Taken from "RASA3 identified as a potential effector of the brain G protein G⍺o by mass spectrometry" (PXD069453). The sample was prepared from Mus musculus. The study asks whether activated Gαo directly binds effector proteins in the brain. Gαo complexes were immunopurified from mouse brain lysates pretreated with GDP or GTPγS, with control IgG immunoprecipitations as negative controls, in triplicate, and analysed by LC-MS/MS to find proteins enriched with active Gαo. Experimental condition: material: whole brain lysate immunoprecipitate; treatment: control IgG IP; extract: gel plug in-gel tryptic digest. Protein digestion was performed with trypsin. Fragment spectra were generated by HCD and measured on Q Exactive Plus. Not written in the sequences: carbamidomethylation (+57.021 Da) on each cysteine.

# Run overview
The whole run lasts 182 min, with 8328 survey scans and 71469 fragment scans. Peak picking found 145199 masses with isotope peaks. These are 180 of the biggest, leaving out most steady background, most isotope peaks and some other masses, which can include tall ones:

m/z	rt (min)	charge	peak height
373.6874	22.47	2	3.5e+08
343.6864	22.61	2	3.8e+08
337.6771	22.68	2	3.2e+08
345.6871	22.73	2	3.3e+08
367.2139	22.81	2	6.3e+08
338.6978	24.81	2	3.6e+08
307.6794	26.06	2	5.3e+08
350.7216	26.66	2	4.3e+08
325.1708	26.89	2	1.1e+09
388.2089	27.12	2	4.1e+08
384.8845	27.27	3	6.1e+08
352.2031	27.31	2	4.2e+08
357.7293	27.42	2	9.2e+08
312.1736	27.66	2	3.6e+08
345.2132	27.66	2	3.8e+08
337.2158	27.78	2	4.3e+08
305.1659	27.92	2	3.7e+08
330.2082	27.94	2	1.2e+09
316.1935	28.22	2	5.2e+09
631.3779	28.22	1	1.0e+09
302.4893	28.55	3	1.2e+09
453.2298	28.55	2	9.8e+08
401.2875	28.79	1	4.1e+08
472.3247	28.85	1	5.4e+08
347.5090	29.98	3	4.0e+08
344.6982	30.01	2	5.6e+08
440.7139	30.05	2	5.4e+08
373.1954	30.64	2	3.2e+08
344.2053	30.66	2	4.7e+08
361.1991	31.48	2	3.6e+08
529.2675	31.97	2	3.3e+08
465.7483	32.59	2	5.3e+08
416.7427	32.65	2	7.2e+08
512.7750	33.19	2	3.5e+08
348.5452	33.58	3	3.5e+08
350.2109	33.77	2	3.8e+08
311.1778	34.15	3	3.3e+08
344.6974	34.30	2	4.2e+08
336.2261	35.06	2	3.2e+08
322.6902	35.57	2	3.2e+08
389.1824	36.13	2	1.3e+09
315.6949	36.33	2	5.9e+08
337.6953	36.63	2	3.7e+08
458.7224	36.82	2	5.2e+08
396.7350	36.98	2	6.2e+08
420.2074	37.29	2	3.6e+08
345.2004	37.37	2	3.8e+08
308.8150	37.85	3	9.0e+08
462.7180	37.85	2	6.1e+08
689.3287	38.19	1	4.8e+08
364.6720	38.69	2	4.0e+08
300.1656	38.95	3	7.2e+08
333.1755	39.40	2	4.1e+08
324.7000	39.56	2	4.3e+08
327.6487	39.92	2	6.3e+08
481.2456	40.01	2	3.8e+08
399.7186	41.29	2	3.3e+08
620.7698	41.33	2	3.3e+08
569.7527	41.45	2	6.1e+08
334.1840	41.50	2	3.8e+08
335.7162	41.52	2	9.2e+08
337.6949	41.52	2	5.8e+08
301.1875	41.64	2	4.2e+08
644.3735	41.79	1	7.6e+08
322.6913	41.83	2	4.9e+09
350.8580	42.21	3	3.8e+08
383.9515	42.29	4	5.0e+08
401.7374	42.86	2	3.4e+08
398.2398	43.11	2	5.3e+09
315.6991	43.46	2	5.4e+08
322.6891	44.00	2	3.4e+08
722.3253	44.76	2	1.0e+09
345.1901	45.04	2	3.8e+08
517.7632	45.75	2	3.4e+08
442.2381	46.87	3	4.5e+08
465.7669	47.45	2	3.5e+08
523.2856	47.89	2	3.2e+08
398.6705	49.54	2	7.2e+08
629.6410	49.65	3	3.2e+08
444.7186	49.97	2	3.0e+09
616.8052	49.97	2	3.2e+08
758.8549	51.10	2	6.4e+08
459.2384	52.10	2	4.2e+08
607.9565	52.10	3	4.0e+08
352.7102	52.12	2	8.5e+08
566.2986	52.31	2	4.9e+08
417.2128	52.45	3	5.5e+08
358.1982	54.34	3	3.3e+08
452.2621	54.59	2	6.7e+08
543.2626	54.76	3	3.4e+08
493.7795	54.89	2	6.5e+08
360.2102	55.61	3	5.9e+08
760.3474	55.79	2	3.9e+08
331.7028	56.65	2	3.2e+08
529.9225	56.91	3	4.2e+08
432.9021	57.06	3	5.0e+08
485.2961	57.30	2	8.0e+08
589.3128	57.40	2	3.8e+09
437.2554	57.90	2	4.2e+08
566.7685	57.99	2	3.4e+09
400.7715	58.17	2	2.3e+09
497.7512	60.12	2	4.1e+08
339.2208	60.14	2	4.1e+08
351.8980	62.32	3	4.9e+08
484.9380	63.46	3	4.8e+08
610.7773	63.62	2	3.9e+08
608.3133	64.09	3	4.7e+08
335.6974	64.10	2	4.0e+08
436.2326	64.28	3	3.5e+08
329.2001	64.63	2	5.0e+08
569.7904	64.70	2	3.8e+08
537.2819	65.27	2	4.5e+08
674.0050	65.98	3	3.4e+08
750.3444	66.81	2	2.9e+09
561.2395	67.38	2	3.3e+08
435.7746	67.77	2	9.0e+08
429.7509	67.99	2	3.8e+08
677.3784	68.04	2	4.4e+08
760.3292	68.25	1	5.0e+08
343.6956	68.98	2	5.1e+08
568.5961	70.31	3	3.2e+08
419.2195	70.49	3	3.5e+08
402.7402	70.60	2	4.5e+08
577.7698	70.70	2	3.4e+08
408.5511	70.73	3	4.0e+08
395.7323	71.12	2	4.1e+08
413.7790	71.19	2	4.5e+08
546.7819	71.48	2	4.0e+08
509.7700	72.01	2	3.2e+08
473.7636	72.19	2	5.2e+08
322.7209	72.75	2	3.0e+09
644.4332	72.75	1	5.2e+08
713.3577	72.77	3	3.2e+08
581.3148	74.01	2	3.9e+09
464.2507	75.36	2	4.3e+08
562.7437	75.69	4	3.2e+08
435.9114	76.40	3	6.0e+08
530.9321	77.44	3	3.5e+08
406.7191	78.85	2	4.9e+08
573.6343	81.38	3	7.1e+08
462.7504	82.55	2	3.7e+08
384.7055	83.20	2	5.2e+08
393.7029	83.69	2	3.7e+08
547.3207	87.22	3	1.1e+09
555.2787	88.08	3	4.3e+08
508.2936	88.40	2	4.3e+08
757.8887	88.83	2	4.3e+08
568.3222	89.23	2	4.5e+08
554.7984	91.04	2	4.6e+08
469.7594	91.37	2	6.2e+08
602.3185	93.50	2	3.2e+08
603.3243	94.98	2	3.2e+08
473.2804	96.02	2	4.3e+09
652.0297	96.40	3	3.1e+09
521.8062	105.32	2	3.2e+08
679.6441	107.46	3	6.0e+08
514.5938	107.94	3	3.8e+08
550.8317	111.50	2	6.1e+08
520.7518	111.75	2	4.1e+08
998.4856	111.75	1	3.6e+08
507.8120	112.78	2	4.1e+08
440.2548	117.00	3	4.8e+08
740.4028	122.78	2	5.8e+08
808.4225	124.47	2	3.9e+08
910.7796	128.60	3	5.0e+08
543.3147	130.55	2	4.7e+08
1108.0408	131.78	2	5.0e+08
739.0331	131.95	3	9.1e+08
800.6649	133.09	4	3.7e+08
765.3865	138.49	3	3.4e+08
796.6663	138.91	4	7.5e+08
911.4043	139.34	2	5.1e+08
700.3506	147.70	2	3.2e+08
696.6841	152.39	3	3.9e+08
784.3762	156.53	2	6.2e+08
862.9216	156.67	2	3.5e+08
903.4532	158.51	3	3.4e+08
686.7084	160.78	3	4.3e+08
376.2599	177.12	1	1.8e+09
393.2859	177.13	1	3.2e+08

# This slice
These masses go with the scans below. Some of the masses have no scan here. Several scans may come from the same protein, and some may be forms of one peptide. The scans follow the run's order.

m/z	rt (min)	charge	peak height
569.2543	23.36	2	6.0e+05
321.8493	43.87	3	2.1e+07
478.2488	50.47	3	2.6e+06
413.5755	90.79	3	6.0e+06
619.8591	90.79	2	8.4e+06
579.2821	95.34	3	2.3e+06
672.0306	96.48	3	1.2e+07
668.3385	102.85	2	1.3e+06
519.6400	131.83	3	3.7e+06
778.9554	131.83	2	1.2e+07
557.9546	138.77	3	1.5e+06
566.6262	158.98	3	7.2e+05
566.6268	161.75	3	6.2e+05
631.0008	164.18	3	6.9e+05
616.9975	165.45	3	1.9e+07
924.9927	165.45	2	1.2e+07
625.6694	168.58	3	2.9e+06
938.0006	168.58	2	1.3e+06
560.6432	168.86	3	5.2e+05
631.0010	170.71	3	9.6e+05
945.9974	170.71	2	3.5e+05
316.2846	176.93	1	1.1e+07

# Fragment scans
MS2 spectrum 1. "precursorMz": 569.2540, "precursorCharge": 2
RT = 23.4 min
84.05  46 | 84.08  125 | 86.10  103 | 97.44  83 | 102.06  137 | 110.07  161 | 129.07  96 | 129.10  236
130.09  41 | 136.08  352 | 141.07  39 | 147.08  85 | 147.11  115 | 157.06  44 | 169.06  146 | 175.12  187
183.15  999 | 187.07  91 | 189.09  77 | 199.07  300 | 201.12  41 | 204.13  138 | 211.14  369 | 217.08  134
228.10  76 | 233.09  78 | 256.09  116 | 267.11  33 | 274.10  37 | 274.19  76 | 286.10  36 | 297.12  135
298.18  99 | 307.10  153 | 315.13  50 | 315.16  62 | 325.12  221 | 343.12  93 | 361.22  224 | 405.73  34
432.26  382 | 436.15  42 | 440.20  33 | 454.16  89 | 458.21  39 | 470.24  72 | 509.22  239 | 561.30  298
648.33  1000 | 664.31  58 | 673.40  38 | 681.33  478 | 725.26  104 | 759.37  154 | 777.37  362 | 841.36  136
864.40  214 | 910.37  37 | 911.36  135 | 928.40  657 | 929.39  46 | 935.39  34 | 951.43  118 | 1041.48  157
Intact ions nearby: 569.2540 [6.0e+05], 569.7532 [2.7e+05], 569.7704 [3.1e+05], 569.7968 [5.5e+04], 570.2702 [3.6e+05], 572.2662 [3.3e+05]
Top candidate: EGSSESEASVR
Estimated confidence: almost certain
Lower-ranked matches: n/a
Protein: Cingulin (Cgn, P59242)
Labelled peaks: 175.12 (y(1)) | 274.19 (y(2)) | 361.22 (y(3)) | 432.26 (y(4)) | 561.30 (y(5)) | 648.33 (y(6)) | 777.37 (y(7)) | 864.40 (y(8)) | 951.43 (y(9)) | 187.07 (b(2)) | 274.10 (b(3)) | 759.37 (y(7)-H2O) | 169.06 (b(2)-H2O) | 256.09 (b(3)-H2O) | 343.12 (b(4)-H2O) | 102.06 (a(1)) | 84.05 (immonium E-H2O)

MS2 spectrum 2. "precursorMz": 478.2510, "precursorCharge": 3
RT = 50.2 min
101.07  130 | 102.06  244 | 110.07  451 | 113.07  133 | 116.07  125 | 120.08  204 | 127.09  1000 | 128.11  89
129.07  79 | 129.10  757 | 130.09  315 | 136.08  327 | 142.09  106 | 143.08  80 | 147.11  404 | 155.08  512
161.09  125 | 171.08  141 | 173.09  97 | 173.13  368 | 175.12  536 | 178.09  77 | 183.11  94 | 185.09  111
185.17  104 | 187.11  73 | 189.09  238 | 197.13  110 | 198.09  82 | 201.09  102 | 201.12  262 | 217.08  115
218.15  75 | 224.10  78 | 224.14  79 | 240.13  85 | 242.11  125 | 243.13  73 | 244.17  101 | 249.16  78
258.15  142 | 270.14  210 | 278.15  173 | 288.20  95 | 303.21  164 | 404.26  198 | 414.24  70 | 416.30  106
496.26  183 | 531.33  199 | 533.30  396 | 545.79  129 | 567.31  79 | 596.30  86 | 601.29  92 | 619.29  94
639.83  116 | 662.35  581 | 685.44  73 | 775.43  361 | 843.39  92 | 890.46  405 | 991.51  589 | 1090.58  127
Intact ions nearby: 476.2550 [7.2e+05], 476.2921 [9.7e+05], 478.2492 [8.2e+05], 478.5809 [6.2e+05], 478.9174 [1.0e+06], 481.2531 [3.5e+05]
Top candidate: GPSTVTDLEETKR
Estimated confidence: highly likely
Lower-ranked matches: n/a
Protein: AP-2 complex subunit alpha-2 (Ap2a2, P17427)
Labelled peaks: 175.12 (y(1)) | 303.21 (y(2)) | 404.26 (y(3)) | 533.30 (y(4)) | 662.35 (y(5)) | 775.43 (y(6)) | 890.46 (y(7)) | 991.51 (y(8)) | 496.26 (y(8)^2) | 1090.58 (y(9)) | 545.79 (y(9)^2) | 639.83 (y(11)^2) | 155.08 (b(2)) | 242.11 (b(3)) | 224.10 (b(3)-H2O) | 127.09 (a(2)) | 161.09 (internal ST-CO) | 171.08 (internal ST-H2O) | 173.13 (internal TV-CO) | 183.11 (internal TV-H2O) | 185.09 (internal PS) | 189.09 (internal ST) | 201.12 (internal TV) | 217.08 (internal TD) | 243.13 (internal LE) | 601.29 (internal PSTVTD) | 102.06 (immonium E)

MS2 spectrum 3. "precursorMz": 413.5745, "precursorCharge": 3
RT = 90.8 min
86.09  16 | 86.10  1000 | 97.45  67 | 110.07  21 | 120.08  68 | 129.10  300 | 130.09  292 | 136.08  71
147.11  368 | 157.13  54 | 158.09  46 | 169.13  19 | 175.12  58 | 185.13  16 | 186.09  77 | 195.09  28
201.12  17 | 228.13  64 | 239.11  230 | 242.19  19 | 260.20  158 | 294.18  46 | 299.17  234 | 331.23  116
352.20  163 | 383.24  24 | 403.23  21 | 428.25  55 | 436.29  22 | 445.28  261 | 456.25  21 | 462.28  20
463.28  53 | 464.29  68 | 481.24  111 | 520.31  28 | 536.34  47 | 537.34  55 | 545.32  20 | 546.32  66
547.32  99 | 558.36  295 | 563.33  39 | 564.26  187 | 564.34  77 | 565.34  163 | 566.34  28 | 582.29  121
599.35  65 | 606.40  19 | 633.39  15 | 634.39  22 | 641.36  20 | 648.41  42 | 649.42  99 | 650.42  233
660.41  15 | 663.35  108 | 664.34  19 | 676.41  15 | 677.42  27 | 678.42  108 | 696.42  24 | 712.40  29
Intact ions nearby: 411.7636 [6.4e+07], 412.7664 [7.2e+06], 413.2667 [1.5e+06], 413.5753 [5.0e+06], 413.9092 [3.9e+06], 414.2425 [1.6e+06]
Top candidate: THIETVINALK
Estimated confidence: almost certain
Lower-ranked matches: n/a
Protein: AP-2 complex subunit alpha-2 (Ap2a2, P17427)
Labelled peaks: 147.11 (y(1)) | 260.20 (y(2)) | 331.23 (y(3)) | 445.28 (y(4)) | 558.36 (y(5)) | 239.11 (b(2)) | 352.20 (b(3)) | 481.24 (b(4)) | 582.29 (b(5)) | 129.10 (y(1)-H2O) | 130.09 (y(1)-NH3) | 242.19 (y(2)-H2O) | 428.25 (y(4)-NH3) | 663.35 (b(6)-H2O) | 157.13 (internal AL-CO) | 158.09 (internal NA-CO) | 185.13 (internal AL) | 186.09 (internal NA) | 201.12 (internal TV) | 228.13 (internal IN) | 299.17 (internal INA) | 86.10 (immonium L/I) | 110.07 (immonium H)

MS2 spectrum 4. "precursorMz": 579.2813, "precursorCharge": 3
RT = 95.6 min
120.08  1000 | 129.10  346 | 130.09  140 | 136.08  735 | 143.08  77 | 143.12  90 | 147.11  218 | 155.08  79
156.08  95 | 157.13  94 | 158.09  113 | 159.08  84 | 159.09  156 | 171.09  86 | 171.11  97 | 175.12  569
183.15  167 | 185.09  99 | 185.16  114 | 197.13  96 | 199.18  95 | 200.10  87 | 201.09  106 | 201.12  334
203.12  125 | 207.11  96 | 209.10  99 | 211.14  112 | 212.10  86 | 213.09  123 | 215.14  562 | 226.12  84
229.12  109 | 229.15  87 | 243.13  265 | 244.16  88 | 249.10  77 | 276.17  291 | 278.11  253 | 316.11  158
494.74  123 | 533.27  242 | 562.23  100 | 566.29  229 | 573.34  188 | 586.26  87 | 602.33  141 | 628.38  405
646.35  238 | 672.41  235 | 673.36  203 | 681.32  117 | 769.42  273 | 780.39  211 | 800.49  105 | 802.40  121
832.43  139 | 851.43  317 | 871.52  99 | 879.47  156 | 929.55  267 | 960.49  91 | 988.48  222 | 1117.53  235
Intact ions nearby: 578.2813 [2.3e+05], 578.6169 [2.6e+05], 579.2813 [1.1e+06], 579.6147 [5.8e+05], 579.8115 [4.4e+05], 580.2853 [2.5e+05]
Top candidate: IEYNVEHAVDYVER
Estimated confidence: almost certain
Lower-ranked matches: n/a
Protein: Syntaxin-1A (Stx1a, O35526)
Labelled peaks: 175.12 (y(1)) | 566.29 (y(4)) | 681.32 (y(5)) | 780.39 (y(6)) | 851.43 (y(7)) | 988.48 (y(8)) | 494.74 (y(8)^2) | 1117.53 (y(9)) | 243.13 (b(2)) | 158.09 (y(1)-NH3) | 215.14 (a(2)) | 136.08 (immonium Y)

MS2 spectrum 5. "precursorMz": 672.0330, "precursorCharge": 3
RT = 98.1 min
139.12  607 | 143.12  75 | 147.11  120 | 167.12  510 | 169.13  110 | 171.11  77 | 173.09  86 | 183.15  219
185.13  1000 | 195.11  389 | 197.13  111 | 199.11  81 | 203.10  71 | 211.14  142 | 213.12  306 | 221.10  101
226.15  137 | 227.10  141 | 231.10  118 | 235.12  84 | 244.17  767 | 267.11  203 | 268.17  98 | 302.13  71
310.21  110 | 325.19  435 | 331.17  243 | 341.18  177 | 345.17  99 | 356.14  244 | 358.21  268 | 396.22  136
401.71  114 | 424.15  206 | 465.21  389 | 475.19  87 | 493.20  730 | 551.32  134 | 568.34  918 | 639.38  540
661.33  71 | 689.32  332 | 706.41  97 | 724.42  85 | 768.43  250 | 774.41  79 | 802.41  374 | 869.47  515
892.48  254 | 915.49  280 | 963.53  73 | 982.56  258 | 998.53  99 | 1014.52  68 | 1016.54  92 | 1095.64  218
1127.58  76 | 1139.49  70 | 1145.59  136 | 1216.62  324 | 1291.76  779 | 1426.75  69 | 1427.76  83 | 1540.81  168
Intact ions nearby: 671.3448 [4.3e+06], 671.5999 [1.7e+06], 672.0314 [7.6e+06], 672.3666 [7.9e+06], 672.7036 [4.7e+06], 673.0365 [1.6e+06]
Top candidate: none found

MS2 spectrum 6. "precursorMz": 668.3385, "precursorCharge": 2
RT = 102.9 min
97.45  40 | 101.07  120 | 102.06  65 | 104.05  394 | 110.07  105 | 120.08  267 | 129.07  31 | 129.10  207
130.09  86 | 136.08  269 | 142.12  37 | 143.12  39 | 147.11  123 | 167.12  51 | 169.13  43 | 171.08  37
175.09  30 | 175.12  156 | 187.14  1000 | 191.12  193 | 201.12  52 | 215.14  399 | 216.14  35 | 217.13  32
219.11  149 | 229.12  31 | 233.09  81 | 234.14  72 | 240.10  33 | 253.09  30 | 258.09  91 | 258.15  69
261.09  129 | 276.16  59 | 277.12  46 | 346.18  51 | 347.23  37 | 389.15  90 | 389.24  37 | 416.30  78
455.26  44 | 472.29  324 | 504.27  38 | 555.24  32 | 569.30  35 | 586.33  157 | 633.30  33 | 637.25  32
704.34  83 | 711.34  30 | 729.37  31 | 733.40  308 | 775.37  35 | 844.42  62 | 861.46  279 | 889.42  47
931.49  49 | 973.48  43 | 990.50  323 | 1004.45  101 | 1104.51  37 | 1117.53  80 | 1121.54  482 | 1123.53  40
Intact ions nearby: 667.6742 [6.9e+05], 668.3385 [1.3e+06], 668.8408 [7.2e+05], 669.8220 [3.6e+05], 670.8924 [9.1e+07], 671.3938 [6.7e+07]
Top candidate: TIMEQFNPSLR
Estimated confidence: almost certain
Lower-ranked matches: n/a
Protein: BAR/IMD domain-containing adapter protein 2 (Baiap2, Q8BKX1)
Labelled peaks: 175.12 (y(1)) | 472.29 (y(4)) | 586.33 (y(5)) | 733.40 (y(6)) | 861.46 (y(7)) | 990.50 (y(8)) | 1121.54 (y(9)) | 215.14 (b(2)) | 346.18 (b(3)) | 455.26 (y(4)-NH3) | 569.30 (y(5)-NH3) | 973.48 (y(8)-NH3) | 1104.51 (y(9)-NH3) | 187.14 (a(2)) | 201.12 (internal SL) | 233.09 (internal ME-CO) | 261.09 (internal ME) | 389.15 (internal MEQ) | 101.07 (immonium Q) | 102.06 (immonium E) | 104.05 (immonium M) | 120.08 (immonium F)

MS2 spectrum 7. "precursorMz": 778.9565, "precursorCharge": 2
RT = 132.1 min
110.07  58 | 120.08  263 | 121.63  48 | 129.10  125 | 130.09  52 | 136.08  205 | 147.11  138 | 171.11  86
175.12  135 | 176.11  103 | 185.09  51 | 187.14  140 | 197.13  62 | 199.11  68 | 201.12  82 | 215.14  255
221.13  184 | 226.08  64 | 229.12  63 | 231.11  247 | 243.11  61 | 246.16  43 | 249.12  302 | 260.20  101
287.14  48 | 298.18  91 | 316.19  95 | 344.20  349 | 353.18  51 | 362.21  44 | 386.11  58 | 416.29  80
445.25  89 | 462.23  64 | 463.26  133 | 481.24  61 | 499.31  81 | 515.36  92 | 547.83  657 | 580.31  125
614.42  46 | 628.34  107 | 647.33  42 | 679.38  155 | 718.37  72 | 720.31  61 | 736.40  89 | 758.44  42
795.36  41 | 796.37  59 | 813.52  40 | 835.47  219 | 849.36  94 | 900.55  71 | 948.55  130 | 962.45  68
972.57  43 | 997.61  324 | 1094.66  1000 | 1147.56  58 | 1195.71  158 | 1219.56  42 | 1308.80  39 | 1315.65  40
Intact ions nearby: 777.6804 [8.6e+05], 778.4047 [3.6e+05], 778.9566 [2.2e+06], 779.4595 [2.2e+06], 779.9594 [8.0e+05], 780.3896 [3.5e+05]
Top candidate: FTITPPSAQVVGVLK
Estimated confidence: almost certain
Lower-ranked matches: n/a
Protein: F-actin-capping protein subunit alpha-1 (Capza1, P47753)
Labelled peaks: 147.11 (y(1)) | 260.20 (y(2)) | 416.29 (y(4)) | 515.36 (y(5)) | 614.42 (y(6)) | 813.52 (y(8)) | 900.55 (y(9)) | 997.61 (y(10)) | 499.31 (y(10)^2) | 1094.66 (y(11)) | 547.83 (y(11)^2) | 1195.71 (y(12)) | 1308.80 (y(13)) | 249.12 (b(2)) | 362.21 (b(3)) | 463.26 (b(4)) | 129.10 (y(1)-H2O) | 130.09 (y(1)-NH3) | 231.11 (b(2)-H2O) | 344.20 (b(3)-H2O) | 445.25 (b(4)-H2O) | 221.13 (a(2)) | 171.11 (internal TP-CO) | 185.09 (internal PS) | 187.14 (internal TI-CO) | 197.13 (internal TI-H2O) | 199.11 (internal TP) | 215.14 (internal TI) | 287.14 (internal SAQ) | 298.18 (internal TIT-H2O) | 316.19 (internal TIT) | 353.18 (internal PPSA) | 481.24 (internal PPSAQ) | 580.31 (internal PPSAQV) | 120.08 (immonium F)

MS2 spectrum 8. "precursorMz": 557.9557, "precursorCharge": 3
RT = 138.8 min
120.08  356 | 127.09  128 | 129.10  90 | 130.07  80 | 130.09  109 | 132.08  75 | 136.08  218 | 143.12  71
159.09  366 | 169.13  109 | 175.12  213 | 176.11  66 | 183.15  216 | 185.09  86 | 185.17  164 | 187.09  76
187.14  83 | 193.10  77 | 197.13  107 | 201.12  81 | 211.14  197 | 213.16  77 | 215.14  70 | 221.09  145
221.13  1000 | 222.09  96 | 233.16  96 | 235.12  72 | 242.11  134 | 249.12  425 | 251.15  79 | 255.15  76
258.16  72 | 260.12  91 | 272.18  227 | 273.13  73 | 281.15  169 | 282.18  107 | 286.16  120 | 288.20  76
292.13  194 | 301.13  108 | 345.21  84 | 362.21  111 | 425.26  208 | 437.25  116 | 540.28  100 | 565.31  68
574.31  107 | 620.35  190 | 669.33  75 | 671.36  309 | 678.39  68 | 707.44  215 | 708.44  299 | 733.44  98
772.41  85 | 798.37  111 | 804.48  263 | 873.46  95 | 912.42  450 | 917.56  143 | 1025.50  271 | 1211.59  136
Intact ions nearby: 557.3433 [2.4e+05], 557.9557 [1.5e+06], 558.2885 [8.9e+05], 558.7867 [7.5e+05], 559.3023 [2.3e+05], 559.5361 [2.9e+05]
Top candidate: TFLVWINEEDHLR
Estimated confidence: almost certain
Lower-ranked matches: n/a
Protein: Creatine kinase B-type (Ckb, Q04447)
Labelled peaks: 175.12 (y(1)) | 288.20 (y(2)) | 425.26 (y(3)) | 540.28 (y(4)) | 669.33 (y(5)) | 798.37 (y(6)) | 912.42 (y(7)) | 1025.50 (y(8)) | 1211.59 (y(9)) | 249.12 (b(2)) | 362.21 (b(3)) | 221.13 (a(2)) | 120.08 (immonium F) | 159.09 (immonium W)

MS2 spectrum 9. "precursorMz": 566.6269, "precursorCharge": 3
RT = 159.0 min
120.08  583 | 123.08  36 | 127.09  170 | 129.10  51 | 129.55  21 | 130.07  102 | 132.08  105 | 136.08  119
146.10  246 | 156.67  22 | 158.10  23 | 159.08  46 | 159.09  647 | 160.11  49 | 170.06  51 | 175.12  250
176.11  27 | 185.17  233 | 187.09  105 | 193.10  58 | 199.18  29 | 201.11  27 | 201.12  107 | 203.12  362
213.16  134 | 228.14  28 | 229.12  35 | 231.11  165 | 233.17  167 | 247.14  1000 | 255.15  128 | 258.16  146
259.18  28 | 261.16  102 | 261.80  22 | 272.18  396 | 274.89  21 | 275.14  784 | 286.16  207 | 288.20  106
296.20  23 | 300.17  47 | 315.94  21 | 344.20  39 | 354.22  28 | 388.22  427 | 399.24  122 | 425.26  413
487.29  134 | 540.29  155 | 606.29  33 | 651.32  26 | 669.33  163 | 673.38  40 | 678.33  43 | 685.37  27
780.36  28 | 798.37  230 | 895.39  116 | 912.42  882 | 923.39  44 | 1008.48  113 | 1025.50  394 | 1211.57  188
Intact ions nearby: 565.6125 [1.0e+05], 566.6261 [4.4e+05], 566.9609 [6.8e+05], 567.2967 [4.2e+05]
Compared with scan 8, this peptide measures about 26.01 Da heavier. Shared peaks include that scan's y(2), y(3), y(4), y(5), y(6), y(7), y(8) and y(9). Shifted by that mass: that scan's b(2) to 275.14, b(3) to 388.22.
Top candidate: [Delta:H(2)C(2)]-TFLVWINEEDHLR
Estimated confidence: highly likely
Lower-ranked matches: n/a
Protein: Creatine kinase B-type (Ckb, Q04447)
Labelled peaks: 175.12 (y(1)) | 288.20 (y(2)) | 425.26 (y(3)) | 540.29 (y(4)) | 669.33 (y(5)) | 798.37 (y(6)) | 912.42 (y(7)) | 1025.50 (y(8)) | 1211.57 (y(9)) | 606.29 (y(9)^2) | 275.14 (b(2)) | 388.22 (b(3)) | 487.29 (b(4)) | 673.38 (b(5)) | 651.32 (y(5)-H2O) | 780.36 (y(6)-H2O) | 895.39 (y(7)-NH3) | 1008.48 (y(8)-NH3) | 247.14 (a(2)) | 185.17 (internal LV-CO) | 213.16 (internal LV) | 228.14 (internal IN) | 233.17 (internal FL-CO) | 258.16 (internal VW-CO) | 261.16 (internal FL) | 272.18 (internal WI-CO) | 286.16 (internal VW) | 300.17 (internal WI) | 399.24 (internal LVW) | 120.08 (immonium F) | 159.09 (immonium W)

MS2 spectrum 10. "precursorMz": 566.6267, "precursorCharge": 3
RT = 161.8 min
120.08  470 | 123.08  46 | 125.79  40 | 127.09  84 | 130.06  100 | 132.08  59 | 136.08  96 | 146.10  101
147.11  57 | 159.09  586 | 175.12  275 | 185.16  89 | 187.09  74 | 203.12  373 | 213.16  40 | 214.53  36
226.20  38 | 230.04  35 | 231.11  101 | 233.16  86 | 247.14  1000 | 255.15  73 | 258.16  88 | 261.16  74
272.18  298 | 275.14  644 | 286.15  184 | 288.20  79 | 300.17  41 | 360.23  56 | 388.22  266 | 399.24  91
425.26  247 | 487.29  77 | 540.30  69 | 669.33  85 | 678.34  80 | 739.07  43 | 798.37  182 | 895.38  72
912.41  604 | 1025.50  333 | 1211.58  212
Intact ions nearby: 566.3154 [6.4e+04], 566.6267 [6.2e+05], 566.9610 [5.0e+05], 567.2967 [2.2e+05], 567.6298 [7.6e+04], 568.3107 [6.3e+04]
The same precursor as scan 9, but 3 min later. The peaks in common include that scan's y(1), y(2), y(3), y(5), y(6), y(7), y(8) and y(9).
Top candidate: [Delta:H(2)C(2)]-TFLVWINEEDHLR
Estimated confidence: more likely than not
Lower-ranked matches: n/a
Protein: Creatine kinase B-type (Ckb, Q04447), if the peptide is right
Labelled peaks: 175.12 (y(1)) | 288.20 (y(2)) | 425.26 (y(3)) | 669.33 (y(5)) | 798.37 (y(6)) | 912.41 (y(7)) | 1025.50 (y(8)) | 1211.58 (y(9)) | 275.14 (b(2)) | 388.22 (b(3)) | 487.29 (b(4)) | 895.38 (y(7)-NH3) | 247.14 (a(2)) | 360.23 (a(3)) | 185.16 (internal LV-CO) | 213.16 (internal LV) | 233.16 (internal FL-CO) | 258.16 (internal VW-CO) | 261.16 (internal FL) | 272.18 (internal WI-CO) | 286.15 (internal VW) | 300.17 (internal WI) | 399.24 (internal LVW) | 120.08 (immonium F) | 159.09 (immonium W)

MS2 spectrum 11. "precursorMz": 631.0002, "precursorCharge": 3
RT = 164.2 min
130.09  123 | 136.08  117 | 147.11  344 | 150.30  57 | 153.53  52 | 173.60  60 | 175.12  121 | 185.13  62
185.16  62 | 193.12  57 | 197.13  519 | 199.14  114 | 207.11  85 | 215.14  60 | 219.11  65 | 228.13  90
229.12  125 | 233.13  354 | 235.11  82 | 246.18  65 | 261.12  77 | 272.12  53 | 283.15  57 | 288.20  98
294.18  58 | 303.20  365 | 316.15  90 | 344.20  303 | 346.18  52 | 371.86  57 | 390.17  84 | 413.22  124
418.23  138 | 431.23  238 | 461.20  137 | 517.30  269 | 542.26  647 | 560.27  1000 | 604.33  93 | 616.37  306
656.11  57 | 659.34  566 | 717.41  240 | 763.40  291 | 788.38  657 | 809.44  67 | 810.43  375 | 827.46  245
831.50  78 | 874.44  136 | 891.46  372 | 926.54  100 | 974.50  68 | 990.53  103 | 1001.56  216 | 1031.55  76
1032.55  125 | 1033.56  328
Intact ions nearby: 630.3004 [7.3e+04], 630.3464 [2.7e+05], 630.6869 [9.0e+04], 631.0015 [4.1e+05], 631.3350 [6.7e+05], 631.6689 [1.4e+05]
Top candidate: [Delta:H(2)C(2)]-LGFSEVELVQM[Oxidation]VVDGVK
Estimated confidence: highly likely
Lower-ranked matches: n/a
Protein: Creatine kinase B-type (Ckb, Q04447)
Labelled peaks: 147.11 (y(1)) | 246.18 (y(2)) | 303.20 (y(3)) | 418.23 (y(4)) | 517.30 (y(5)) | 616.37 (y(6)) | 763.40 (y(7)) | 891.46 (y(8)) | 990.53 (y(9)) | 197.13 (b(2)) | 344.20 (b(3)) | 431.23 (b(4)) | 560.27 (b(5)) | 659.34 (b(6)) | 788.38 (b(7)) | 130.09 (y(1)-NH3) | 827.46 (y(8)-CH4SO) | 874.44 (y(8)-NH3) | 413.22 (b(4)-H2O) | 542.26 (b(5)-H2O) | 199.14 (internal VV) | 207.11 (internal FS-CO) | 228.13 (internal VQ) | 229.12 (internal EV) | 235.11 (internal FS) | 272.12 (internal VDG) | 316.15 (internal SEV) | 346.18 (internal M[Oxidation]VV)

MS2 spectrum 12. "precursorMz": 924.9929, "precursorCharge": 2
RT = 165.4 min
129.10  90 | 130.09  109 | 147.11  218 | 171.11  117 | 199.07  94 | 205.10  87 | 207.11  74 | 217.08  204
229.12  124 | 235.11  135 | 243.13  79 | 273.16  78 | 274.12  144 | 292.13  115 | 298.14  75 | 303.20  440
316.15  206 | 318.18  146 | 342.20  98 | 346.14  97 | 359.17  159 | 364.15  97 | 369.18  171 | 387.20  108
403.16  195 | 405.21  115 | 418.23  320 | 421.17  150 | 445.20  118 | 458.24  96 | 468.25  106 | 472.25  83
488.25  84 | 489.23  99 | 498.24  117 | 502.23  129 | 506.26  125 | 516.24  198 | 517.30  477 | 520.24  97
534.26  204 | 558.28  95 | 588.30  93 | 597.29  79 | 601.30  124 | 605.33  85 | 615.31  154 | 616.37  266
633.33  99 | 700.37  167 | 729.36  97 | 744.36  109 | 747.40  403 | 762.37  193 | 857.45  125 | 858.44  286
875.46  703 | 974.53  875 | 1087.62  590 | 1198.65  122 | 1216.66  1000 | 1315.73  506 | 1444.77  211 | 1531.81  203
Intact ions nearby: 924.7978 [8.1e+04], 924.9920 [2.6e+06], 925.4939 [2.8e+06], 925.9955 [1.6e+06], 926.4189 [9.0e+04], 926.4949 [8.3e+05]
Relative to scan 11, this peptide measures about 42.01 Da lighter. Recurring here: that scan's y(1), y(3), y(4), y(5) and y(6).
Top candidate: LGFSEVELVQMVVDGVK
Estimated confidence: almost certain
Lower-ranked matches: n/a
Protein: Creatine kinase B-type (Ckb, Q04447)
Labelled peaks: 147.11 (y(1)) | 303.20 (y(3)) | 418.23 (y(4)) | 517.30 (y(5)) | 616.37 (y(6)) | 747.40 (y(7)) | 1087.62 (y(10)) | 1216.66 (y(11)) | 1315.73 (y(12)) | 1444.77 (y(13)) | 1531.81 (y(14)) | 171.11 (b(2)) | 318.18 (b(3)) | 405.21 (b(4)) | 534.26 (b(5)) | 633.33 (b(6)) | 762.37 (b(7)) | 875.46 (b(8)) | 974.53 (b(9)) | 129.10 (y(1)-H2O) | 130.09 (y(1)-NH3) | 858.44 (y(8)-NH3) | 1198.65 (y(11)-H2O) | 387.20 (b(4)-H2O) | 516.24 (b(5)-H2O) | 615.31 (b(6)-H2O) | 744.36 (b(7)-H2O) | 857.45 (b(8)-H2O) | 506.26 (a(5)) | 605.33 (a(6)) | 199.07 (internal SE-H2O) | 205.10 (internal GF) | 207.11 (internal FS-CO) | 217.08 (internal SE) | 229.12 (internal EV) | 235.11 (internal FS) | 243.13 (internal EL) | 274.12 (internal GFS-H2O) | 292.13 (internal GFS) | 298.14 (internal SEV-H2O) | 316.15 (internal SEV) | 342.20 (internal VEL) | 346.14 (internal FSE-H2O) | 359.17 (internal VQM) | 364.15 (internal FSE) | 421.17 (internal GFSE) | 458.24 (internal VQMV)

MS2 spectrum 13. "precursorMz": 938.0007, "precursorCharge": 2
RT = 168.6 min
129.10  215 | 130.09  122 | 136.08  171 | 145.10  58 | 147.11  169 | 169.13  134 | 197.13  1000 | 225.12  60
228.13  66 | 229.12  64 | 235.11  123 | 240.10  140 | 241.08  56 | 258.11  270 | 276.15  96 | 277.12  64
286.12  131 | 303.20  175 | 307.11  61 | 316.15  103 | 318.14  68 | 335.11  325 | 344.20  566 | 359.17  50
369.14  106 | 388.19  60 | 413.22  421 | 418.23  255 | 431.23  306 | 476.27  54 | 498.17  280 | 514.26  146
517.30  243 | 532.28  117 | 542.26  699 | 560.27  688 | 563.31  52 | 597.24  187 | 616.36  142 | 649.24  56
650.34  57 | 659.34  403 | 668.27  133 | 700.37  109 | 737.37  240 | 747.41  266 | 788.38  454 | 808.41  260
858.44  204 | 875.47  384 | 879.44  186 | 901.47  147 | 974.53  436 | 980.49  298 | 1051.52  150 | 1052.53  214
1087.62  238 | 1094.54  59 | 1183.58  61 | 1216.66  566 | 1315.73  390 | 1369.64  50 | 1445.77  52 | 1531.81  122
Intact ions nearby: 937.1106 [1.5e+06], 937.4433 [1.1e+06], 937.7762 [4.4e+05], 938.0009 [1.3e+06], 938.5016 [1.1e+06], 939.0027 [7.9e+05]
Compared with scan 11, the neutral mass is about 15.99 Da lighter. Recurring here: that scan's b(5), b(6), b(7), y(1), y(3), y(4), y(5) and y(6). Moved by the same mass: that scan's y(7) to 747.41, y(8) to 875.47, y(9) to 974.53.
Top candidate: [Delta:H(2)C(2)]-LGFSEVELVQMVVDGVK
Estimated confidence: highly likely
Lower-ranked matches: n/a
Protein: Creatine kinase B-type (Ckb, Q04447)
Labelled peaks: 147.11 (y(1)) | 303.20 (y(3)) | 418.23 (y(4)) | 517.30 (y(5)) | 616.36 (y(6)) | 747.41 (y(7)) | 875.47 (y(8)) | 974.53 (y(9)) | 1087.62 (y(10)) | 1216.66 (y(11)) | 1315.73 (y(12)) | 1531.81 (y(14)) | 197.13 (b(2)) | 344.20 (b(3)) | 431.23 (b(4)) | 560.27 (b(5)) | 659.34 (b(6)) | 788.38 (b(7)) | 901.47 (b(8)) | 129.10 (y(1)-H2O) | 130.09 (y(1)-NH3) | 858.44 (y(8)-NH3) | 413.22 (b(4)-H2O) | 542.26 (b(5)-H2O) | 169.13 (a(2)) | 532.28 (a(5)) | 228.13 (internal VQ) | 229.12 (internal EV) | 235.11 (internal FS) | 316.15 (internal SEV) | 359.17 (internal VQM)

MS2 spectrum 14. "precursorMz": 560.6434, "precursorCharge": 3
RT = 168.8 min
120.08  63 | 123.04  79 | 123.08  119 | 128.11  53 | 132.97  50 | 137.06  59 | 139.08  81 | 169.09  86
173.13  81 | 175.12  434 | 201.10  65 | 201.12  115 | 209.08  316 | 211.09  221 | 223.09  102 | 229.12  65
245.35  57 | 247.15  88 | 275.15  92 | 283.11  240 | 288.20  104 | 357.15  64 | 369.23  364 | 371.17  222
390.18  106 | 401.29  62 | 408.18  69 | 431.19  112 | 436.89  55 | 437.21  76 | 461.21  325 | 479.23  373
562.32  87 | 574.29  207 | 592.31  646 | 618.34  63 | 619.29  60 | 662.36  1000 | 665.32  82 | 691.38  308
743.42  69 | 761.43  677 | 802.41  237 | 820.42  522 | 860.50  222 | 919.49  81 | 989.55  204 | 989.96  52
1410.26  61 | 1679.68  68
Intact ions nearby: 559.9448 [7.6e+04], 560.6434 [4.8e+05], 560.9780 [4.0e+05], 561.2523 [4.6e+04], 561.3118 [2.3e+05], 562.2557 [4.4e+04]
Top candidate: [Acetyl]-LHDAIVEVVTCLLR
Estimated confidence: highly likely
Lower-ranked matches: n/a
Protein: Dynamin-1-like protein (Dnm1l, Q8K1M6)
Labelled peaks: 175.12 (y(1)) | 288.20 (y(2)) | 401.29 (y(3)) | 662.36 (y(5)) | 761.43 (y(6)) | 860.50 (y(7)) | 989.55 (y(8)) | 408.18 (b(3)) | 479.23 (b(4)) | 592.31 (b(5)) | 691.38 (b(6)) | 820.42 (b(7)) | 919.49 (b(8)) | 743.42 (y(6)-H2O) | 275.15 (b(2)-H2O) | 390.18 (b(3)-H2O) | 461.21 (b(4)-H2O) | 574.29 (b(5)-H2O) | 802.41 (b(7)-H2O) | 128.11 (a(1)) | 173.13 (internal VT-CO) | 201.12 (internal VT) | 229.12 (internal VE) | 437.21 (internal HDAI)

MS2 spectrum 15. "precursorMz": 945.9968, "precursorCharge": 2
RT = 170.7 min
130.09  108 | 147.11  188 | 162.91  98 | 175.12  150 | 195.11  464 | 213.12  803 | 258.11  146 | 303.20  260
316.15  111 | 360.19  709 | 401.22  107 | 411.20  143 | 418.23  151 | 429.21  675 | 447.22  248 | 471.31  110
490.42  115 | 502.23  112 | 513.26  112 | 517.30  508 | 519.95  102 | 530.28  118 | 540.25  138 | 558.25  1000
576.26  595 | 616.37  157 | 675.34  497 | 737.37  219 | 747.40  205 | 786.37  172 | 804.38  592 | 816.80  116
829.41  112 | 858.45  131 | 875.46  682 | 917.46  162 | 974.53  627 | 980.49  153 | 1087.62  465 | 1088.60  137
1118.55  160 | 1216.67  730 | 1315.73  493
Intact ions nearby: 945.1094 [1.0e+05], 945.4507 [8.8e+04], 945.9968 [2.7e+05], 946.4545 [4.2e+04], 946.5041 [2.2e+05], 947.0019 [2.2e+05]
Against scan 12, the neutral mass is about 42.01 Da heavier. Shared peaks include scan 12's y(3), y(4), y(5), y(6), y(7), y(10), y(11) and y(12). Shifted by that mass: scan 12's b(2) to 213.12, b(3) to 360.19, b(4) to 447.22, b(5) to 576.26, b(6) to 675.34.
Top candidate: [Acetyl]-LGFSEVELVQMVVDGVK
Estimated confidence: highly likely
Lower-ranked matches: n/a
Protein: Creatine kinase B-type (Ckb, Q04447)
Labelled peaks: 147.11 (y(1)) | 303.20 (y(3)) | 418.23 (y(4)) | 517.30 (y(5)) | 616.37 (y(6)) | 747.40 (y(7)) | 875.46 (y(8)) | 974.53 (y(9)) | 1087.62 (y(10)) | 1216.67 (y(11)) | 1315.73 (y(12)) | 213.12 (b(2)) | 360.19 (b(3)) | 447.22 (b(4)) | 576.26 (b(5)) | 675.34 (b(6)) | 804.38 (b(7)) | 917.46 (b(8)) | 130.09 (y(1)-NH3) | 858.45 (y(8)-NH3) | 195.11 (b(2)-H2O) | 429.21 (b(4)-H2O) | 558.25 (b(5)-H2O) | 786.37 (b(7)-H2O) | 316.15 (internal SEV)

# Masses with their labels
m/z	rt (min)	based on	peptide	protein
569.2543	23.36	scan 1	EGSSESEASVR	Cgn
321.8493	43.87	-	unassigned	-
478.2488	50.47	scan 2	GPSTVTDLEETKR	Ap2a2
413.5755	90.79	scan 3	THIETVINALK	Ap2a2
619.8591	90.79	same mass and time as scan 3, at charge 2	THIETVINALK	Ap2a2
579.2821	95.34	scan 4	IEYNVEHAVDYVER	Stx1a
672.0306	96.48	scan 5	unassigned	-
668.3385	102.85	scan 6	TIMEQFNPSLR	Baiap2
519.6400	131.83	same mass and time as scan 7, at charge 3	FTITPPSAQVVGVLK	Capza1
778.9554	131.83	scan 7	FTITPPSAQVVGVLK	Capza1
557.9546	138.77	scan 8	TFLVWINEEDHLR	Ckb
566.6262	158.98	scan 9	[Delta:H(2)C(2)]-TFLVWINEEDHLR	Ckb
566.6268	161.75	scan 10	[Delta:H(2)C(2)]-TFLVWINEEDHLR (uncertain)	Ckb, if the peptide is right
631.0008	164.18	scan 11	[Delta:H(2)C(2)]-LGFSEVELVQM[Oxidation]VVDGVK	Ckb
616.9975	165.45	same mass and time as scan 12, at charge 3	LGFSEVELVQMVVDGVK	Ckb
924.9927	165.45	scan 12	LGFSEVELVQMVVDGVK	Ckb
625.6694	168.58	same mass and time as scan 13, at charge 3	[Delta:H(2)C(2)]-LGFSEVELVQMVVDGVK	Ckb
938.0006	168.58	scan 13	[Delta:H(2)C(2)]-LGFSEVELVQMVVDGVK	Ckb
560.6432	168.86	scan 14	[Acetyl]-LHDAIVEVVTCLLR	Dnm1l
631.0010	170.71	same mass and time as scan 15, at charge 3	[Acetyl]-LGFSEVELVQMVVDGVK	Ckb
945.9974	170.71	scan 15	[Acetyl]-LGFSEVELVQMVVDGVK	Ckb
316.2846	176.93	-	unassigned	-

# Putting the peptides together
- Scans 2 and 3: 2 peptides of AP-2 complex subunit alpha-2 (Ap2a2, P17427). These scans cover residues 367-377 and 620-632 of its 938 residues.
- Scans 8, 9, 11, 12, 13 and 15: 2 peptides of Creatine kinase B-type (Ckb, Q04447). These scans cover residues 224-236 and 342-358 of its 381 residues. Scan 10 may belong here too.